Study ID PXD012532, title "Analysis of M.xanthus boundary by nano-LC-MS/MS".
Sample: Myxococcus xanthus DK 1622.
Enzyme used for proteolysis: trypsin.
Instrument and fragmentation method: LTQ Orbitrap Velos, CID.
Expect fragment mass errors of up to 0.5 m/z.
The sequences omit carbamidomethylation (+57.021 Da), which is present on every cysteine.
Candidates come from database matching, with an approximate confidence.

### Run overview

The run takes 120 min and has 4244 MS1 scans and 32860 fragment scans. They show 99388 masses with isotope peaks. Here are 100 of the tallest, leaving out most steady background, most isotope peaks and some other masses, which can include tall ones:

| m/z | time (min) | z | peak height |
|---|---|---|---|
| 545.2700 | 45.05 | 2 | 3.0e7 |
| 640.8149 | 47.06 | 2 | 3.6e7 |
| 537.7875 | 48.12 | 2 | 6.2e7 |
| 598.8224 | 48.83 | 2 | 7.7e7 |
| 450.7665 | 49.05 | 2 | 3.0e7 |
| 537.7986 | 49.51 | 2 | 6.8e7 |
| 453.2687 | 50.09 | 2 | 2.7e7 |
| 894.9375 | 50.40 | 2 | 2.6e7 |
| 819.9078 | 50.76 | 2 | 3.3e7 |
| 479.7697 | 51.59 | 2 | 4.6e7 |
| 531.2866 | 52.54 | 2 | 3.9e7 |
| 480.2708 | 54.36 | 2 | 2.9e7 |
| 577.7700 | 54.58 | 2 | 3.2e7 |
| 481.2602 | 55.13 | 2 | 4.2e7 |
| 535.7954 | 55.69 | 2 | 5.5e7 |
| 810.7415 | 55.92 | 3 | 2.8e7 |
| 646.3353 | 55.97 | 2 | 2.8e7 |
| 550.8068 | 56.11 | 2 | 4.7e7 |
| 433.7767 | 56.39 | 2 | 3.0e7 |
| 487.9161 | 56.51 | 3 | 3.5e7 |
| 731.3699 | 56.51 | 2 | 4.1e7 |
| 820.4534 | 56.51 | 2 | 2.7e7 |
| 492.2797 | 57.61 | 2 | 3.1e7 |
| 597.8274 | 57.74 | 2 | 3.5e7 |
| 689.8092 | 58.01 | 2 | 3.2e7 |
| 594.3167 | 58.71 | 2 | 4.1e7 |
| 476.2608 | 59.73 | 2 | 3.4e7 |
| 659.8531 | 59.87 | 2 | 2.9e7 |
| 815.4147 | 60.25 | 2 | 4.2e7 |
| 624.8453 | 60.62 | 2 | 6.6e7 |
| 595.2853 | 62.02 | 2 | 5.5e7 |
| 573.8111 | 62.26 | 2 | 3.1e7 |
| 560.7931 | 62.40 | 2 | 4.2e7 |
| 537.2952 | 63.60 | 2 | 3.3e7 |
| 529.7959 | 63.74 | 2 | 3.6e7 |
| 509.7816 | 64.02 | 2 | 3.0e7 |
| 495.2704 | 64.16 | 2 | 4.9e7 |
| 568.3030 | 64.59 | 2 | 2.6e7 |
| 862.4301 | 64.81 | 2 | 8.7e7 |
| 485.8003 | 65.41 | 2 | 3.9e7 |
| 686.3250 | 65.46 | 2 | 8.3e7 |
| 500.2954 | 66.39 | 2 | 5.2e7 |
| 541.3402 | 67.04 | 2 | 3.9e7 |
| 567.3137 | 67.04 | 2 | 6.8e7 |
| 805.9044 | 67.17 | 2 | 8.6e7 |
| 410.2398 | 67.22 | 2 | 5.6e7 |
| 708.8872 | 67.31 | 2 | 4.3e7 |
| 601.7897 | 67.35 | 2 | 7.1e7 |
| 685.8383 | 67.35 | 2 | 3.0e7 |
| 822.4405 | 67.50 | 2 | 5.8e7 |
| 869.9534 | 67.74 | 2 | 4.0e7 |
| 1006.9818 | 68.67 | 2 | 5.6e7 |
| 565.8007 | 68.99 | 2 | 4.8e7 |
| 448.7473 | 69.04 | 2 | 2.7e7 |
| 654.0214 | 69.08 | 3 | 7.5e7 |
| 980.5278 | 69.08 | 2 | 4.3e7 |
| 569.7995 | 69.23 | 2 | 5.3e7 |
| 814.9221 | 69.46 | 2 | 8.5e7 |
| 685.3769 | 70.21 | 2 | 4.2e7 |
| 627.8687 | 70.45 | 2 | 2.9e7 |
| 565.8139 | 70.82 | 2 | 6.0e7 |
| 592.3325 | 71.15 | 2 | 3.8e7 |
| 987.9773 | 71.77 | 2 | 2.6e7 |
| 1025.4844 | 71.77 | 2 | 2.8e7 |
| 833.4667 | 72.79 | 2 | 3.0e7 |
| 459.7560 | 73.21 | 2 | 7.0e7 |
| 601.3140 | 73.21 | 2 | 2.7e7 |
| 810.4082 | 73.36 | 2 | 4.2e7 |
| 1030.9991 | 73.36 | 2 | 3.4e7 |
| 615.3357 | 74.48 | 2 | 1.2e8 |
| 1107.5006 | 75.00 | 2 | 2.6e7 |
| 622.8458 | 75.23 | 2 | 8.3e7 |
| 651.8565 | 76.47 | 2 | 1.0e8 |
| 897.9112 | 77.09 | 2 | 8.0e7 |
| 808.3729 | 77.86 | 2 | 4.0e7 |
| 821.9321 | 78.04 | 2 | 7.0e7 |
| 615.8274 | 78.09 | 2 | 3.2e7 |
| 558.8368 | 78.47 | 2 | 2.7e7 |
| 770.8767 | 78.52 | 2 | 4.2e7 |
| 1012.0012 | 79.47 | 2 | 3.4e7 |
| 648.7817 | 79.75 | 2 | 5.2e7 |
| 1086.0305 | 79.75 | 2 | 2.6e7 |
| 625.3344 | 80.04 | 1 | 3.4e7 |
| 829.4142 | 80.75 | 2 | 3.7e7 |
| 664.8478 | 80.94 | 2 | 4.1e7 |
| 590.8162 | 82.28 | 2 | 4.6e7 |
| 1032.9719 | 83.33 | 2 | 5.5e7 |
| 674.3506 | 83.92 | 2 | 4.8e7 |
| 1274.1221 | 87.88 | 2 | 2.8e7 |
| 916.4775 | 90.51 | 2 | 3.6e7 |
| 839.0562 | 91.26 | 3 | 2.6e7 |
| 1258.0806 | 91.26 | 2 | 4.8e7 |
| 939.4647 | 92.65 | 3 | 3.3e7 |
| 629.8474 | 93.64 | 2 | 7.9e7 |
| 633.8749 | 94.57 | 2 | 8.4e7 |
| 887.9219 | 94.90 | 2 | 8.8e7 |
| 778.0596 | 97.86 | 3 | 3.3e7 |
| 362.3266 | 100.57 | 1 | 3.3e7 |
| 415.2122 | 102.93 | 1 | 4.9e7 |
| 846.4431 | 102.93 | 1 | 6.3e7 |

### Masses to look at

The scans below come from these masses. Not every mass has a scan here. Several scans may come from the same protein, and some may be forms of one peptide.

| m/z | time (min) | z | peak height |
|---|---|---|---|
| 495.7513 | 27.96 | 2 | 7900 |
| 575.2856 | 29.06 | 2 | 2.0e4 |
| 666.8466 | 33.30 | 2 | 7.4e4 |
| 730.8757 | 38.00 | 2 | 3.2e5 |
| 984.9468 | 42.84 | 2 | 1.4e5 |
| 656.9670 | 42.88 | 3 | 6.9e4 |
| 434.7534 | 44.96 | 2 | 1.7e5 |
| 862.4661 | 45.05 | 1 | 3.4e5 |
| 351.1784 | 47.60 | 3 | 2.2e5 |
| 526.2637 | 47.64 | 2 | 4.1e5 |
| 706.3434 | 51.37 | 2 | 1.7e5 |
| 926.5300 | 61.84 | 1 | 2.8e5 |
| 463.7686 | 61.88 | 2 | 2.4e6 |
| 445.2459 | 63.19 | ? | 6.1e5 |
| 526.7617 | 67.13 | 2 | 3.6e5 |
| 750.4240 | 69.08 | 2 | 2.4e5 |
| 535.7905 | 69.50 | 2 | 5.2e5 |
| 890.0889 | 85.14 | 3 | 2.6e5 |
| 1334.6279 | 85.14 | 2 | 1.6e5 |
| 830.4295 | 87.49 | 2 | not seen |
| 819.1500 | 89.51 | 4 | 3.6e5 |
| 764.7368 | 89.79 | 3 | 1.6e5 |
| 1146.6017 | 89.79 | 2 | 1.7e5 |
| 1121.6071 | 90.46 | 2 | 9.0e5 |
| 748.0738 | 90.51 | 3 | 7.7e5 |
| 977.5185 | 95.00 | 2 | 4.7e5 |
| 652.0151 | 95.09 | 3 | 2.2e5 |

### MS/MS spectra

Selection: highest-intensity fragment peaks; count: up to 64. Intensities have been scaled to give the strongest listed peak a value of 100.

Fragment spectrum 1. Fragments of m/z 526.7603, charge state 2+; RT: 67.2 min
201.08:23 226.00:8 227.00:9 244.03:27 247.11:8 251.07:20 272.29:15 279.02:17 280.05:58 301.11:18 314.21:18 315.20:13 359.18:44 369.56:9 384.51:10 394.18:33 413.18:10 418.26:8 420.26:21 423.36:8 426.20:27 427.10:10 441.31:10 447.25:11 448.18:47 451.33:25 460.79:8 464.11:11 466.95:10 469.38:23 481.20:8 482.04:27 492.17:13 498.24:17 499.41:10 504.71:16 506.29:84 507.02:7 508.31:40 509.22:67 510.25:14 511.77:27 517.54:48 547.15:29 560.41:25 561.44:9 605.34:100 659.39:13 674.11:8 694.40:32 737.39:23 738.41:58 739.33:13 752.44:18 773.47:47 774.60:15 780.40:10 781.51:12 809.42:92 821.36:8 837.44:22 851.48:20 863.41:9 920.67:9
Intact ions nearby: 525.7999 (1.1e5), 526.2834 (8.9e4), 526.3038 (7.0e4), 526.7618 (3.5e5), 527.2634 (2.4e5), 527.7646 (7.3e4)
Annotated peaks: b2-18 226.00, b2-17 227.00, b2 244.03, y2 272.29, b3 301.11, y3 359.18, b4 448.18, y8^2 469.38, y4 506.29, prec-18^2 517.54, b5 547.15, y5 605.34, b6 694.40, y6 752.44, y7 809.42
Top candidate: DQGFVFSPR
Certainty: 99%
Protein: OmpA domain protein (MXAN_5042, Q1D2C6)

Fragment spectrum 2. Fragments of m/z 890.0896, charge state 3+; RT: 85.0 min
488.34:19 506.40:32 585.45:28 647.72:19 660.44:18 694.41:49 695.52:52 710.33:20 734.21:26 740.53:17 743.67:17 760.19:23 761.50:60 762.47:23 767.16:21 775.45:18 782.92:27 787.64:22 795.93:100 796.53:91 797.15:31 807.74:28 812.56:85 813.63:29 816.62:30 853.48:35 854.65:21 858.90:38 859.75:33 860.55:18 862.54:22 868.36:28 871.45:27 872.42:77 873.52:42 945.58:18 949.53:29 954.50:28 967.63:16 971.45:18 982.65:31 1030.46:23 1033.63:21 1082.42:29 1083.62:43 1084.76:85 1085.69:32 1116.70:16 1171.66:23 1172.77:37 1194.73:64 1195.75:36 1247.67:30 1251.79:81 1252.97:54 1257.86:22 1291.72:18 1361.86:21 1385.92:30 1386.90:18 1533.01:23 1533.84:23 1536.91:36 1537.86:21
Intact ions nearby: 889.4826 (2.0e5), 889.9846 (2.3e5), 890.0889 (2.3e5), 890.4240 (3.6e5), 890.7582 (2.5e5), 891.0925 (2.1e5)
Annotated peaks: y4-18 488.34, y4 506.40, y7 761.50, y7 isotope 762.47, y17^2 812.56, y8 862.54, b20-18^2 945.58, y9 949.53, b20^2 954.50, b23^2 1082.42, b11 1116.70, b12 or b26^2 1247.67, b14 1361.86
Top candidate: VPMPAGTEVYAMGGPGFGSTPGTPSFR
Certainty: 90%
Protein: OmpA domain protein (MXAN_5042, Q1D2C6)

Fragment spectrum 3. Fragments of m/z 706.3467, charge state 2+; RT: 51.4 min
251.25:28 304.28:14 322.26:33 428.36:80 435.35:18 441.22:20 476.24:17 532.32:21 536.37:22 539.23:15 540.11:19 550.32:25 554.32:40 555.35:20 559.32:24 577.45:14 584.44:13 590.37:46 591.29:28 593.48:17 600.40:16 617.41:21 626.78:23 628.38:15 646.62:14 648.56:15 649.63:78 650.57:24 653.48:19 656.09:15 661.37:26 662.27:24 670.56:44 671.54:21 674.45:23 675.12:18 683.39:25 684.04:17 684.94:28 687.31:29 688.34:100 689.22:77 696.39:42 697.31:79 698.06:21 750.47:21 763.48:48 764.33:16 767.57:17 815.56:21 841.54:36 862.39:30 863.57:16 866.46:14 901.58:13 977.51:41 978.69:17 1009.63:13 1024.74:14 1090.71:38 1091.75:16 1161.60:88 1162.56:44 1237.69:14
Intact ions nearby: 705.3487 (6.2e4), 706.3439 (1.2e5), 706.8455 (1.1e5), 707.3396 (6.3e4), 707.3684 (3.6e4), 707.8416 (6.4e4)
Annotated peaks: b2 251.25, b3-18 304.28, b3 322.26, b4 435.35, y4 476.24, b5-18 532.32, b5 550.32, b6 or y12^2 649.63, prec-18^2 697.31, y7 763.48, y7 isotope 764.33, y8 862.39, y8 isotope 863.57, y9 977.51, y9 isotope 978.69, y10 1090.71, y10 isotope 1091.75, y11 1161.60, y11 isotope 1162.56, b12 1237.69
Top candidate: IHALDVGDDDSVR
Certainty: 99%
Protein: CsgA protein (csgA, Q1DCS2)

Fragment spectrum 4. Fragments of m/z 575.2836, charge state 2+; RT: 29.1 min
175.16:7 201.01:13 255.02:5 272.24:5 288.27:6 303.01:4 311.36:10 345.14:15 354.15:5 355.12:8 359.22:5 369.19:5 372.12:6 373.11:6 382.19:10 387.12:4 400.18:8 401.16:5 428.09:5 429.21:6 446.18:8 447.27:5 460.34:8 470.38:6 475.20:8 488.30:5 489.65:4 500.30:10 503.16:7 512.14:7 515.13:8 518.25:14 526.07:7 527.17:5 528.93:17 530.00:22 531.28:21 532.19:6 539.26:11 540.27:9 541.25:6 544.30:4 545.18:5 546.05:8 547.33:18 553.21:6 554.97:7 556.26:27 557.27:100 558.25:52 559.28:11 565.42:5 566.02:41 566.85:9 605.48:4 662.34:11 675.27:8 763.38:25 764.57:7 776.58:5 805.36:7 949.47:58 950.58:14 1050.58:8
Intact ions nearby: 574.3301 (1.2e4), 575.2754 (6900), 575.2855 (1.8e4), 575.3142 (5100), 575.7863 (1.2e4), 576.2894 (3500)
Annotated peaks: b2 201.01, y3 345.14, a4 359.22, b4-18 369.19, y7^2 382.19, b4 387.12, y4-17 429.21, y4 446.18, b5-18 470.38, y9^2 475.20, b5 488.30, y5 547.33, prec-18^2 566.02, y6 662.34, y7 763.38, y7 isotope 764.57, b8 805.36, y9 949.47, y9 isotope 950.58, y10 1050.58
Top candidate: VTGETDTTPTK
Certainty: 99%
Protein: Oligopeptide transporter, OPT family (MXAN_2405, Q1D9P8)

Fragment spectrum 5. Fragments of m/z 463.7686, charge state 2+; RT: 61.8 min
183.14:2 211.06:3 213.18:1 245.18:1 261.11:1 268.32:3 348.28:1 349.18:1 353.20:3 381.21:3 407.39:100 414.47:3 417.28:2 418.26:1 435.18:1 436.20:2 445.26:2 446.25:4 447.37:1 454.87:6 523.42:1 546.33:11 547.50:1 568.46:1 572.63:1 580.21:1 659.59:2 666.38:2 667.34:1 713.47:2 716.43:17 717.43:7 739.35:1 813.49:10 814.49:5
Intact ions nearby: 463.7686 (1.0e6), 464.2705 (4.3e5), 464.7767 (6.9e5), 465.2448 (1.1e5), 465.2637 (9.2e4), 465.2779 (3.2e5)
Annotated peaks: a2 183.14, b2 211.06, b3 268.32, a4 353.20, b4 381.21, y7^2 407.39, y3 417.28, prec-18^2 454.87, y4 546.33, y4 isotope 547.50, y6 716.43, y6 isotope 717.43, y7 813.49, y7 isotope 814.49
Top candidate: IPGIELER
Certainty: 99%
Protein: OmpA domain protein (MXAN_5042, Q1D2C6)

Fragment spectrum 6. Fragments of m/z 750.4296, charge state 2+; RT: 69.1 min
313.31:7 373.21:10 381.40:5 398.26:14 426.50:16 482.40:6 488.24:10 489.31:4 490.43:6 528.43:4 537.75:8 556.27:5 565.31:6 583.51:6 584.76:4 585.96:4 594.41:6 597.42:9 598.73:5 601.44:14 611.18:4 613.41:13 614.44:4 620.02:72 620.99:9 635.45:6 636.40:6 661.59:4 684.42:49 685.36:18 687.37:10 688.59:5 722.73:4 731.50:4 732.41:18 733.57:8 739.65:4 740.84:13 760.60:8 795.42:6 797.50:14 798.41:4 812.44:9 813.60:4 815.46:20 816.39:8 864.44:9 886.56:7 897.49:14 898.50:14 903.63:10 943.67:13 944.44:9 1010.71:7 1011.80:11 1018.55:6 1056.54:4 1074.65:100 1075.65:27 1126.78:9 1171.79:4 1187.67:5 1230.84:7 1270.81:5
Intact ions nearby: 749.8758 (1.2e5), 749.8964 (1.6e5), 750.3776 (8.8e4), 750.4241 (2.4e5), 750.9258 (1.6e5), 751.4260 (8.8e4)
Annotated peaks: b4 313.31, a5 398.26, b5 426.50, y4 490.43, y11^2 594.41, y5-18 601.44, b7 636.40, y8 864.44, b11 1010.71, y10-18 1056.54, y10 1074.65, y10 isotope 1075.65, y11 1187.67
Top candidate: LGAALPIGSTETLTR
Certainty: 65%
Alternatives: something unlisted (35%)
Protein: OmpA domain protein (MXAN_5042, Q1D2C6), if the peptide is right

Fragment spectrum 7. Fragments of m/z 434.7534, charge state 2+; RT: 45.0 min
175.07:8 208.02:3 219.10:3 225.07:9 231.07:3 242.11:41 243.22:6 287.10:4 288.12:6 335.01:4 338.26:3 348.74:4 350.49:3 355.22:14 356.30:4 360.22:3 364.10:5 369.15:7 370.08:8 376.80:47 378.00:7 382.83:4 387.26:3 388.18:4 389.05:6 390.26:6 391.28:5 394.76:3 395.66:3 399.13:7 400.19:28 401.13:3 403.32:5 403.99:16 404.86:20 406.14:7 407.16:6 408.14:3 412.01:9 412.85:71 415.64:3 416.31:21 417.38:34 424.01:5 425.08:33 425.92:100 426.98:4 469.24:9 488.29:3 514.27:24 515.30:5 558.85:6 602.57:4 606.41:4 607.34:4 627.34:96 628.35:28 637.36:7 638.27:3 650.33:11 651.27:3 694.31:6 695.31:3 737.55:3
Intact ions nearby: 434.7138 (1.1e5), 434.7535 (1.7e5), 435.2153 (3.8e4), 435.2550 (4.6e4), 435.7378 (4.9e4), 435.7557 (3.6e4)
Annotated peaks: y1 175.07, b2-17 225.07, b2 242.11, b3-17 338.26, b3 355.22, b3 isotope 356.30, y4 400.19, y4 isotope 401.13, prec-18^2 425.92, b4 469.24, y5 514.27, y5 isotope 515.30, y6 627.34, y6 isotope 628.35, b7 694.31
Top candidate: LQLNPGAR
Certainty: 95%
Protein: OmpA domain protein (MXAN_5042, Q1D2C6)

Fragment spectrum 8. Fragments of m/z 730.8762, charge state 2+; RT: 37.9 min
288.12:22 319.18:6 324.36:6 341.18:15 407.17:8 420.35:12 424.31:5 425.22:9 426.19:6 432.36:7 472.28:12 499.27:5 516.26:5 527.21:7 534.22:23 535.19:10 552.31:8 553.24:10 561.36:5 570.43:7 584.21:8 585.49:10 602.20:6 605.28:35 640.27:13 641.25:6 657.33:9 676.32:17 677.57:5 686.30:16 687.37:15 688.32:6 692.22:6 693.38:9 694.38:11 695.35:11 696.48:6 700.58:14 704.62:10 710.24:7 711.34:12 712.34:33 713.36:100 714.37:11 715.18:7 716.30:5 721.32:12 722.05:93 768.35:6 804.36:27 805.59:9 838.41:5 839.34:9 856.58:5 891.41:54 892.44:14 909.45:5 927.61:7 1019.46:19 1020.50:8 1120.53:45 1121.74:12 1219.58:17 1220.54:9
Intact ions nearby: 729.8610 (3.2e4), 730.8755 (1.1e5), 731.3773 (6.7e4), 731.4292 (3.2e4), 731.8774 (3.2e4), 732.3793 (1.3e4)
Annotated peaks: y3 319.18, b3 341.18, b4-18 424.31, b4-17 425.22, y5-18 516.26, y5 534.22, y5 isotope 535.19, b5-18 552.31, b5-17 553.24, b5 570.43, y6 605.28, b6-17 640.27, b6-17 isotope 641.25, b6 657.33, y7 676.32, b7-17 711.34, prec-18^2 722.05, b8-17 768.35, y9 804.36, b9-18 838.41, b9-17 839.34, b9 856.58, y10 891.41, y10 isotope 892.44, b10-18 909.45, b10 927.61, y11 1019.46, y11 isotope 1020.50, y12 1120.53, y13 1219.58, y13 isotope 1220.54
Top candidate: QLVTQSAGAANTSGR
Certainty: 99%
Protein: Lipoprotein (MXAN_0662, Q1DEJ3)

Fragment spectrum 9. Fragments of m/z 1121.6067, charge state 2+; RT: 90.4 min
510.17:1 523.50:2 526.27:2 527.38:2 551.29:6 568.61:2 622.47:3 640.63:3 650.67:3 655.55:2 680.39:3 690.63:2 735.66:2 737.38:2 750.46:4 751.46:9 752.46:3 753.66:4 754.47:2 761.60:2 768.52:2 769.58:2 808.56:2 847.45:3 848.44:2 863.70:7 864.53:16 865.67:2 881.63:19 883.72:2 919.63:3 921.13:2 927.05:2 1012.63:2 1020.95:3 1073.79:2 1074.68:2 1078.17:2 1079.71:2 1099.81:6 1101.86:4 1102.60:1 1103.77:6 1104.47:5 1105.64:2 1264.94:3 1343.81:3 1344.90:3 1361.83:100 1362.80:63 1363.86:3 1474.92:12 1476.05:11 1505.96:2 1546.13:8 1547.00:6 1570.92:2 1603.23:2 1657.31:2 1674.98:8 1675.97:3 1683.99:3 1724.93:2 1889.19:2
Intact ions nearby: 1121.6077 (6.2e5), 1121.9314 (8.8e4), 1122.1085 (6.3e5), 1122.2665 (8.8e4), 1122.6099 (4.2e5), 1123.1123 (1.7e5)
Annotated peaks: b5-17 551.29, b6-17 680.39, b7-18 750.46, b7-17 751.46, b7-17 isotope 752.46, y7 761.60, b7 768.52, b8-18 863.70, b8-17 864.53, b8-17 isotope 865.67, b8 881.63, y9 919.63, y11-18 1099.81, y13-18 1343.81, y13-17 1344.90, y13 1361.83, y13 isotope 1362.80, y14 1474.92, y14 isotope 1476.05, y15 1546.13, y15 isotope 1547.00, y16 1674.98, y16 isotope 1675.97
Top candidate: QLINVEALPFPTGTATAETIR
Certainty: 99%
Protein: Oligopeptide transporter, OPT family (MXAN_2405, Q1D9P8)

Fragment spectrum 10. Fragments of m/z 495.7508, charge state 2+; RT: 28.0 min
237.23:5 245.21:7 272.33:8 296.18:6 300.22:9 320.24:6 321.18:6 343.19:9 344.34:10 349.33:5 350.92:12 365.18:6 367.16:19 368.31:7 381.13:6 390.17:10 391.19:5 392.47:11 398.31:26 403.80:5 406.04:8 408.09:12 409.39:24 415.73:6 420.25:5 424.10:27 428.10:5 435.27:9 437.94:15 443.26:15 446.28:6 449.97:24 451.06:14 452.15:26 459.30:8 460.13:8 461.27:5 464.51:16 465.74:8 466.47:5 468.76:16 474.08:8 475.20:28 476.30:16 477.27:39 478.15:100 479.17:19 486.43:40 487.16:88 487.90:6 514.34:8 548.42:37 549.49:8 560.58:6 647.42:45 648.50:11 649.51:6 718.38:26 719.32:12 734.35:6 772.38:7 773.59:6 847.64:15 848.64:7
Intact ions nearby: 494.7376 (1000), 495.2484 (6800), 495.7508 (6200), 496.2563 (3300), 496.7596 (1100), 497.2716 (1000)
Annotated peaks: b4 344.34, y4 390.17, b5 443.26, y5-18 459.30, y5 477.27, prec-18^2 487.16, b6 514.34, y6 548.42, y6 isotope 549.49, y7 647.42, y7 isotope 648.50
Top candidate: TGGQVASASGR
Certainty: 65%
Alternatives: something unlisted (35%)
Protein: Maltokinase (MXAN_3683, Q1D653), if the peptide is right

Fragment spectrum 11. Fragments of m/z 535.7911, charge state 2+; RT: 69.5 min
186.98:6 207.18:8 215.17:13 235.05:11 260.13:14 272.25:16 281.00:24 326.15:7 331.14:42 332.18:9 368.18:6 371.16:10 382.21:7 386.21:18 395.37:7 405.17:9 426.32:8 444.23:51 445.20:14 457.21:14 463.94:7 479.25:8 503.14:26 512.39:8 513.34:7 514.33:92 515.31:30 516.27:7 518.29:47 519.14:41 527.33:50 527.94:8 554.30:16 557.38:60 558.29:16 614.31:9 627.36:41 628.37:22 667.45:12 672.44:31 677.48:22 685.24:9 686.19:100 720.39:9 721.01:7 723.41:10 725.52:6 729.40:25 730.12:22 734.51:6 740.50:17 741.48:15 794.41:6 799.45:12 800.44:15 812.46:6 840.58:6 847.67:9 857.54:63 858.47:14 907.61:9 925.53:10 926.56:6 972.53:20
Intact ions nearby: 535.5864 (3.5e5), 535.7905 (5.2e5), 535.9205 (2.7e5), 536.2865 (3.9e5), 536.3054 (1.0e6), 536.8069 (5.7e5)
Annotated peaks: y2 272.25, b3 331.14, y3-18 368.18, y3 386.21, b4-18 426.32, b4 444.23, b4 isotope 445.20, y4 457.21, y8^2 463.94, y5 514.33, y5 isotope 515.31, b5 557.38, b5 isotope 558.29, b6 614.31, y6 627.36, y6 isotope 628.37, b7-18 667.45, b7 685.24, y7-17 723.41, y7 740.50, b8 799.45
Top candidate: SGWLLGANPR
Certainty: 99%
Protein: Oligopeptide transporter, OPT family (MXAN_2405, Q1D9P8)

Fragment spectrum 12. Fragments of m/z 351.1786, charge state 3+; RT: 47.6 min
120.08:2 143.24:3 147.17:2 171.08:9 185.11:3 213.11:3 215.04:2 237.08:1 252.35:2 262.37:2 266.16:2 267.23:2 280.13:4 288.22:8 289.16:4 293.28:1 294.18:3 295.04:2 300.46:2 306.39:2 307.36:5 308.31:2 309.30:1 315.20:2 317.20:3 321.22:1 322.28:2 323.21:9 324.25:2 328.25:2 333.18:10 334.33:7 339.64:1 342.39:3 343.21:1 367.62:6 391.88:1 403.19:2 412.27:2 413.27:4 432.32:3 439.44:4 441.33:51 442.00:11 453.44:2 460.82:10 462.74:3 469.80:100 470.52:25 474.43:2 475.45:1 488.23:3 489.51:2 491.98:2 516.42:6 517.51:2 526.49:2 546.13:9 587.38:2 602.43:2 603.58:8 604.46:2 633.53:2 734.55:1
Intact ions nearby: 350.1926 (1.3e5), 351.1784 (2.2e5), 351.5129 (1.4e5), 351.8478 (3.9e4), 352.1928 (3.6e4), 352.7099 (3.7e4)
Annotated peaks: y1 147.17, b2 171.08, b6^2 307.36, y5^2 317.20, y6^2 367.62, y7^2 441.33, y8-18^2 460.82, y8^2 469.80
Top candidate: LGFTGHYEK
Certainty: 99%
Protein: OmpA domain protein (MXAN_5042, Q1D2C6)

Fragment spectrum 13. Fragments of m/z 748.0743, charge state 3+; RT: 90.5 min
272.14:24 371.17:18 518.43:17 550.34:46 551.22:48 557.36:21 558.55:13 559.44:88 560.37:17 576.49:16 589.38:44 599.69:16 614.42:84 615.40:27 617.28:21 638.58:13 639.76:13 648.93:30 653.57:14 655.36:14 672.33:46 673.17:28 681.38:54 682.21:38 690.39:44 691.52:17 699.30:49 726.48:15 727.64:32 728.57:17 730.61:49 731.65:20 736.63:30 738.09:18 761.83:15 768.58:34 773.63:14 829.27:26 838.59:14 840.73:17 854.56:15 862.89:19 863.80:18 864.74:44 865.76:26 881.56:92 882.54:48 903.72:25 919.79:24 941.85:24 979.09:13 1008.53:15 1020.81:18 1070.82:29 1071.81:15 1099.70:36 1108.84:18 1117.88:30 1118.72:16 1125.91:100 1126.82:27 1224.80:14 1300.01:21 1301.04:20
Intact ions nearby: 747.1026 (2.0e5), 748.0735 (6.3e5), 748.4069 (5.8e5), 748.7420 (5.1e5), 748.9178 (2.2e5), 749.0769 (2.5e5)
Same neutral mass as scan 9, in a different charge state and at about the same time. Recurring here: that scan's b7, b8 and y9.
Annotated peaks: y4 518.43, b5-18 or y11-18^2 550.34, y11^2 559.44, y5 589.38, b12-18^2 653.57, y13^2 681.38, y6 690.39, y6 isotope 691.52, y14^2 738.09, b7 768.58, y15^2 773.63, b8 881.56, b8 isotope 882.54, y9 919.79, y10 1020.81, y11 1117.88, y11 isotope 1118.72, b10 1125.91, b10 isotope 1126.82
Top candidate: QLINVEALPFPTGTATAETIR
Certainty: 99%
Protein: Oligopeptide transporter, OPT family (MXAN_2405, Q1D9P8)

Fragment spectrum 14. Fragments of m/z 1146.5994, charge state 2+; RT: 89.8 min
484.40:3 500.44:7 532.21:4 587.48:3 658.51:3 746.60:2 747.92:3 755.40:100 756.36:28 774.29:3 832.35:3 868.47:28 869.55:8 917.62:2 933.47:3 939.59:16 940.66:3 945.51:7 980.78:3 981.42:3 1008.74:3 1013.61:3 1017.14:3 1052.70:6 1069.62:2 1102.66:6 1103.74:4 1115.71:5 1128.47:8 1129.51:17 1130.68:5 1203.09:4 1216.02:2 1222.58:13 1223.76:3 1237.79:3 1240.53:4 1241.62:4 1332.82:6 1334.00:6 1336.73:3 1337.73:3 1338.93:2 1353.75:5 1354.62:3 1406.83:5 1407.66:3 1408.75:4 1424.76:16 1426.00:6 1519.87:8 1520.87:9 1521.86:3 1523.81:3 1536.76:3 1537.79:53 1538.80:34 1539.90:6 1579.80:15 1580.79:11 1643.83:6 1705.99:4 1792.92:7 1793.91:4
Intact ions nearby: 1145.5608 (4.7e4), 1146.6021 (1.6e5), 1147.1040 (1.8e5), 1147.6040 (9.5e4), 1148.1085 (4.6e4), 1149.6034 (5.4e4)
Annotated peaks: y7 755.40, y7 isotope 756.36, y8 868.47, y8 isotope 869.55, y9 939.59, y9 isotope 940.66, y10 1052.70, b12-18 or y12 1222.58, b12 1240.53, b13-17 1336.73, b13 1353.75, b13 isotope 1354.62, b14-18 1406.83, b14 1424.76, b15-18 1519.87, b15-17 1520.87, b15-17 isotope 1521.86, b15 1537.79, b15 isotope 1538.80, y16 1579.80, y16 isotope 1580.79, b17 1705.99, b18 1792.92, b18 isotope 1793.91
Top candidate: VQGEWIGGQDGLLALPASPEVR
Certainty: 90%
Protein: Maltokinase (MXAN_3683, Q1D653)

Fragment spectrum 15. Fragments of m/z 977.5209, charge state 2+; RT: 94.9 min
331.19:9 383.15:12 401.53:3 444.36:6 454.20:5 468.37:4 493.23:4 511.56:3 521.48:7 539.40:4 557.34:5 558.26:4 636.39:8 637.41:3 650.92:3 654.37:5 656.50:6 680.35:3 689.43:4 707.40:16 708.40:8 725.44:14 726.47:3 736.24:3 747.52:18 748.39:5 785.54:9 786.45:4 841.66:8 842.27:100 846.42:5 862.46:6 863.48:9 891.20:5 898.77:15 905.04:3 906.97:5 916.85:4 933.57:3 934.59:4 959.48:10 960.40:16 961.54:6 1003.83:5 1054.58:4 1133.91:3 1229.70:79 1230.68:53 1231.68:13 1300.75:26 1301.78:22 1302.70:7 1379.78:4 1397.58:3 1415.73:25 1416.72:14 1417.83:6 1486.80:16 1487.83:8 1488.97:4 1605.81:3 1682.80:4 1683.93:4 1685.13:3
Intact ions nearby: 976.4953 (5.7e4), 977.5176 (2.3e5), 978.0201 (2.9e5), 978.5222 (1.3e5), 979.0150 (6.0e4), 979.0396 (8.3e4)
Annotated peaks: y3 331.19, y4 444.36, b5 468.37, b6-18 521.48, y5 557.34, b7-18 636.39, y12^2 650.92, b7 654.37, y6 656.50, b8-18 707.40, b8 725.44, b8 isotope 726.47, y7 785.54, y7 isotope 786.45, y16^2 842.27, y17^2 898.77, b10-18 933.57, y11 1229.70, y11 isotope 1230.68, y12 1300.75, y12 isotope 1301.78, b14-18 1379.78, y13 1415.73, y13 isotope 1416.72, y14 1486.80, y14 isotope 1487.83, b16-18 1605.81, y16 1682.80, y16 isotope 1683.93
Top candidate: GTLPVADAPESMEVLLGVR
Certainty: 99%
Protein: OmpA domain protein (MXAN_5042, Q1D2C6)

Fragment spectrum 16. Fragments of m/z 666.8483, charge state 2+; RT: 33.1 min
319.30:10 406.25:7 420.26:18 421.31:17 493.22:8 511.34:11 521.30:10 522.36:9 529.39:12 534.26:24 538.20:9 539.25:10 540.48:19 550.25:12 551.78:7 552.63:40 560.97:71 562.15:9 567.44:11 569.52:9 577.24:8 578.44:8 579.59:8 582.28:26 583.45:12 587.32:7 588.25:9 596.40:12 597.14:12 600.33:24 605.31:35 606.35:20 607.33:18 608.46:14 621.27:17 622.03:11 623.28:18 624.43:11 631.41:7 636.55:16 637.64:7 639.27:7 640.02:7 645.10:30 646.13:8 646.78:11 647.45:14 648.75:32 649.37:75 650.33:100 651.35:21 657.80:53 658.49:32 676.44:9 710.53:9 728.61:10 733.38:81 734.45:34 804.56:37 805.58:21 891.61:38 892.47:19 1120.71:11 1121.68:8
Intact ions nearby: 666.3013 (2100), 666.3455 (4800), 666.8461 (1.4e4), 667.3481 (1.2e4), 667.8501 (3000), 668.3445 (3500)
Relative to scan 8, this peptide measures about 128.06 Da lighter. The peaks in common include scan 8's y3, y5, y6, y7, y9, y10 and y12. Shifted by that mass: that scan's b6 to 529.39 (b5 here).
Annotated peaks: y3 319.30, y4 420.26, b5-18 511.34, b5 529.39, y5 534.26, y12-18^2 551.78, y12^2 560.97, b6-18 582.28, b6-18 isotope 583.45, y6-18 587.32, b6 600.33, y6 605.31, b7-18 639.27, prec-18^2 657.80, y7 676.44, y8 733.38, y8 isotope 734.45, y9 804.56, y9 isotope 805.58, y10 891.61, y10 isotope 892.47, y12 1120.71, y12 isotope 1121.68
Top candidate: LVTQSAGAANTSGR
Certainty: 99%
Protein: Lipoprotein (MXAN_0662, Q1DEJ3)

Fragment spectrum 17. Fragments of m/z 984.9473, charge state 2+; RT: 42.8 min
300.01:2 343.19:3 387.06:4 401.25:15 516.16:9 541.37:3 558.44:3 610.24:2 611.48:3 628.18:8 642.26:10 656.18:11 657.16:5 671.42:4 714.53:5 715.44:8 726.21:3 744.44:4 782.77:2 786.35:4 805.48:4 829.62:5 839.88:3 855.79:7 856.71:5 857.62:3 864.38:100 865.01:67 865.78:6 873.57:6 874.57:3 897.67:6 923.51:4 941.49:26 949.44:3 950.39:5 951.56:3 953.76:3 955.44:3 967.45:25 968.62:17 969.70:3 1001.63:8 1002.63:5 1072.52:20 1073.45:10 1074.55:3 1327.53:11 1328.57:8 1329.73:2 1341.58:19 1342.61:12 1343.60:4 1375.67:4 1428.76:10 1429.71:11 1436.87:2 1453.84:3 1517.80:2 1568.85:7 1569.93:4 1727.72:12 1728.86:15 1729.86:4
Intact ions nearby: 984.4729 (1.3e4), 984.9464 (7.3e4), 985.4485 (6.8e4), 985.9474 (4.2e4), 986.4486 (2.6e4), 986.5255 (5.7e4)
Annotated peaks: y3 401.25, y4 516.16, b5 541.37, b6-18 610.24, b6-17 611.48, b6 628.18, y14^2 671.42, y6 715.44, y7 786.35, y18^2 864.38, y8 873.57, y8 isotope 874.57, b10-18 950.39, y10 1001.63, y10 isotope 1002.63, y11 1072.52, y11 isotope 1073.45, y14 1341.58, y14 isotope 1342.61, y15 1428.76, y15 isotope 1429.71, b16 1453.84, b17 1568.85, b17 isotope 1569.93, y18 1727.72, y18 isotope 1728.86
Top candidate: IQPSDSPGDAGASAAQDPER
Certainty: 99%
Protein: Oligopeptide transporter, OPT family (MXAN_2405, Q1D9P8)

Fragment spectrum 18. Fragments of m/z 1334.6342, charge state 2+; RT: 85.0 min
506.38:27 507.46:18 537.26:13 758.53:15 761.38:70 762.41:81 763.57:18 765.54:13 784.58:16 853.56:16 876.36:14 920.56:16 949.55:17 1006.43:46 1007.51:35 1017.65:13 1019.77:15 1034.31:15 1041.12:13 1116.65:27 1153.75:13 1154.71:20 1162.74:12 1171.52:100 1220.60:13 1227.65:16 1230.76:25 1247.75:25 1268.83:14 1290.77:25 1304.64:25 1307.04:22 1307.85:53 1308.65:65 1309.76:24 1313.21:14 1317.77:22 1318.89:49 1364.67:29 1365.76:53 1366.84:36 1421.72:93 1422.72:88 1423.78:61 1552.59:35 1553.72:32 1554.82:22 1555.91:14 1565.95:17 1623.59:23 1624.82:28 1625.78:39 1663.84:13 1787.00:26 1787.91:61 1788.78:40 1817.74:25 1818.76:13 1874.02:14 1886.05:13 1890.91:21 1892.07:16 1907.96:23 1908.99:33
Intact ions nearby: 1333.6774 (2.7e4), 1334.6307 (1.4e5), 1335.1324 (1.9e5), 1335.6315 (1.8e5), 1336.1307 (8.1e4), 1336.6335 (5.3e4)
The same neutral mass as scan 2, in a different charge state and at about the same time. Recurring here: scan 2's b11, y4, y7 and y9.
Annotated peaks: y4 506.38, y7 761.38, b8-18 765.54, y9 949.55, y10 1006.43, y10 isotope 1007.51, a10 1017.65, b11 1116.65, y11 1153.75, y24^2 1171.52, b12 1247.75, y13-17 1290.77, b13 1304.64, y13 1307.85, y14 1364.67, y15 1421.72, y15 isotope 1422.72, y16 1552.59, y16 isotope 1553.72, y17 1623.59, y18 1787.00, y19 1886.05, b20 1907.96, b20 isotope 1908.99
Top candidate: VPMPAGTEVYAMGGPGFGSTPGTPSFR
Certainty: 99%
Protein: OmpA domain protein (MXAN_5042, Q1D2C6)

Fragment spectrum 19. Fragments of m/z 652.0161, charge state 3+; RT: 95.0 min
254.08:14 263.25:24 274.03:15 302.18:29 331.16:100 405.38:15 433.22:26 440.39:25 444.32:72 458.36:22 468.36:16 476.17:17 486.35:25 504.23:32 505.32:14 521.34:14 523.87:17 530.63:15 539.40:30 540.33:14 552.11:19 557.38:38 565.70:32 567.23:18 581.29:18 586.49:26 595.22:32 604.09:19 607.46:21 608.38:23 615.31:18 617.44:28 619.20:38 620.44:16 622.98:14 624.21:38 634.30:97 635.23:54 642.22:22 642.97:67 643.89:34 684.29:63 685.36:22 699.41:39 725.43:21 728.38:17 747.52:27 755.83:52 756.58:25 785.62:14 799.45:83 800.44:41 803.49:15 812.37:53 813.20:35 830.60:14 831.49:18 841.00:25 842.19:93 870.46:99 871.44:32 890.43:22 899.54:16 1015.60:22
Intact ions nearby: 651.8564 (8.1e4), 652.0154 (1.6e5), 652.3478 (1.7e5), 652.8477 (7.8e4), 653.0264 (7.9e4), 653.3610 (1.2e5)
Same neutral mass as scan 15, at another charge and at about the same time. Shared peaks include scan 15's b5, b8, y3, y4, y5, y7 and y16^2.
Annotated peaks: b3-18 254.08, y2 274.03, y3 331.16, y4 444.32, b5 468.36, b10^2 476.17, b6-18 521.34, b6 or y5-18 539.40, y5 557.38, y10^2 567.23, y11^2 615.31, b14^2 699.41, b8 725.43, b15^2 755.83, y7 785.62, b16-18^2 803.49, b16^2 812.37, b17^2 841.00, y16^2 842.19, b18^2 890.43, y8-17 899.54
Top candidate: GTLPVADAPESMEVLLGVR
Certainty: 99%
Protein: OmpA domain protein (MXAN_5042, Q1D2C6)

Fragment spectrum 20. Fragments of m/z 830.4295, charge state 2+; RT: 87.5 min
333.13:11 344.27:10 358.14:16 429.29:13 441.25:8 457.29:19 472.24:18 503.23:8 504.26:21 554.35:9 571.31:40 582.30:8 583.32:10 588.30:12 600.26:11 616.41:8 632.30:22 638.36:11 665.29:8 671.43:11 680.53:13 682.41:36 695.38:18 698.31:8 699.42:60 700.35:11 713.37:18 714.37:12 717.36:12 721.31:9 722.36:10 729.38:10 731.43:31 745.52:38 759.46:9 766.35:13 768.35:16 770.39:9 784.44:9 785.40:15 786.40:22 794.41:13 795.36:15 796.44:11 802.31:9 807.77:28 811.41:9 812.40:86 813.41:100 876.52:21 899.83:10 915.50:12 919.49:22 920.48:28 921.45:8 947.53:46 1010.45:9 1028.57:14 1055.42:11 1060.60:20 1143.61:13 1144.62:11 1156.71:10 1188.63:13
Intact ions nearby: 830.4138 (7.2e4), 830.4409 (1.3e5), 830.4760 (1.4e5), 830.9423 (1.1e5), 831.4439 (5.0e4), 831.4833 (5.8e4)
Annotated peaks: b3 344.27, b4 472.24, y4 504.26, b5-18 582.30, b5-17 583.32, b5 600.26, y5 632.30, b6-18 695.38, b6 713.37, y6 745.52, b7-18 or y13^2 766.35, b7 784.44, y7 876.52, b8 915.50, y8 947.53, b9-18 1010.45, b9 1028.57, y9 1060.60, b10 1156.71, y10 1188.63
Top candidate: ELTQQIAMLQSEIR
Certainty: 90%
Protein: Uncharacterized protein (MXAN_1051, Q1DDG1)

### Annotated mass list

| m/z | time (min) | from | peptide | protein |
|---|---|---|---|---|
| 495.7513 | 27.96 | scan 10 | TGGQVASASGR (uncertain) | Maltokinase (Q1D653), if the peptide is right |
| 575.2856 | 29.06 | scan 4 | VTGETDTTPTK | Oligopeptide transporter, OPT family (Q1D9P8) |
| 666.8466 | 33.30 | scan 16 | LVTQSAGAANTSGR | Lipoprotein (Q1DEJ3) |
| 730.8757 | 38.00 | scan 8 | QLVTQSAGAANTSGR | Lipoprotein (Q1DEJ3) |
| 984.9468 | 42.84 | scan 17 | IQPSDSPGDAGASAAQDPER | Oligopeptide transporter, OPT family (Q1D9P8) |
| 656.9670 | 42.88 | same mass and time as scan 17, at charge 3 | IQPSDSPGDAGASAAQDPER | Oligopeptide transporter, OPT family (Q1D9P8) |
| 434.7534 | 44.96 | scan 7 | LQLNPGAR | OmpA domain protein (Q1D2C6) |
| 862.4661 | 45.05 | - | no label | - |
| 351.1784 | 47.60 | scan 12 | LGFTGHYEK | OmpA domain protein (Q1D2C6) |
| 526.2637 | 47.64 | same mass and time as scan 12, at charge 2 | LGFTGHYEK | OmpA domain protein (Q1D2C6) |
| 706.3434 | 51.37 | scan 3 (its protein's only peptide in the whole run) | IHALDVGDDDSVR | csgA (rests on one peptide) |
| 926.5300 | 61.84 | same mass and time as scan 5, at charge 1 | IPGIELER | OmpA domain protein (Q1D2C6) |
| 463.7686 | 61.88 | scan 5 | IPGIELER | OmpA domain protein (Q1D2C6) |
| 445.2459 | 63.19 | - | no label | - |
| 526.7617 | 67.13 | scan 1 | DQGFVFSPR | OmpA domain protein (Q1D2C6) |
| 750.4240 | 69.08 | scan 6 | LGAALPIGSTETLTR (uncertain) | OmpA domain protein (Q1D2C6), if the peptide is right |
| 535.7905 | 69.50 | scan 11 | SGWLLGANPR | Oligopeptide transporter, OPT family (Q1D9P8) |
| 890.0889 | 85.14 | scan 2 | VPMPAGTEVYAMGGPGFGSTPGTPSFR | OmpA domain protein (Q1D2C6) |
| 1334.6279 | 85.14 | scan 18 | VPMPAGTEVYAMGGPGFGSTPGTPSFR | OmpA domain protein (Q1D2C6) |
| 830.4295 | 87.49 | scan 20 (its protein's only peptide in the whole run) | ELTQQIAMLQSEIR | Uncharacterized protein (Q1DDG1) (rests on one peptide) |
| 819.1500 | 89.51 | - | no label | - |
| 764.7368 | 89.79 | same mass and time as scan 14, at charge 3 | VQGEWIGGQDGLLALPASPEVR | Maltokinase (Q1D653) |
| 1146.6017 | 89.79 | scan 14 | VQGEWIGGQDGLLALPASPEVR | Maltokinase (Q1D653) |
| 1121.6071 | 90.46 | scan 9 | QLINVEALPFPTGTATAETIR | Oligopeptide transporter, OPT family (Q1D9P8) |
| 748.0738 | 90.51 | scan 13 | QLINVEALPFPTGTATAETIR | Oligopeptide transporter, OPT family (Q1D9P8) |
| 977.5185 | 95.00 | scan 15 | GTLPVADAPESMEVLLGVR | OmpA domain protein (Q1D2C6) |
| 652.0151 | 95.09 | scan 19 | GTLPVADAPESMEVLLGVR | OmpA domain protein (Q1D2C6) |

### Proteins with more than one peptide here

- Scans 1, 2, 5, 7, 12, 15, 18 and 19: 6 peptides of OmpA domain protein (MXAN_5042, Q1D2C6). These scans cover residues 55-70, 88-96, 200-208 and 272-317 of its 640 residues. Scan 6 may belong here too.
- Scans 4, 9, 11, 13 and 17: 4 peptides of Oligopeptide transporter, OPT family (MXAN_2405, Q1D9P8). These scans cover residues 16-35, 170-190, 406-416 and 460-469 of its 631 residues.
- Scans 8 and 16: 2 peptides of Lipoprotein (MXAN_0662, Q1DEJ3). These scans cover residues 114-128 of its 174 residues.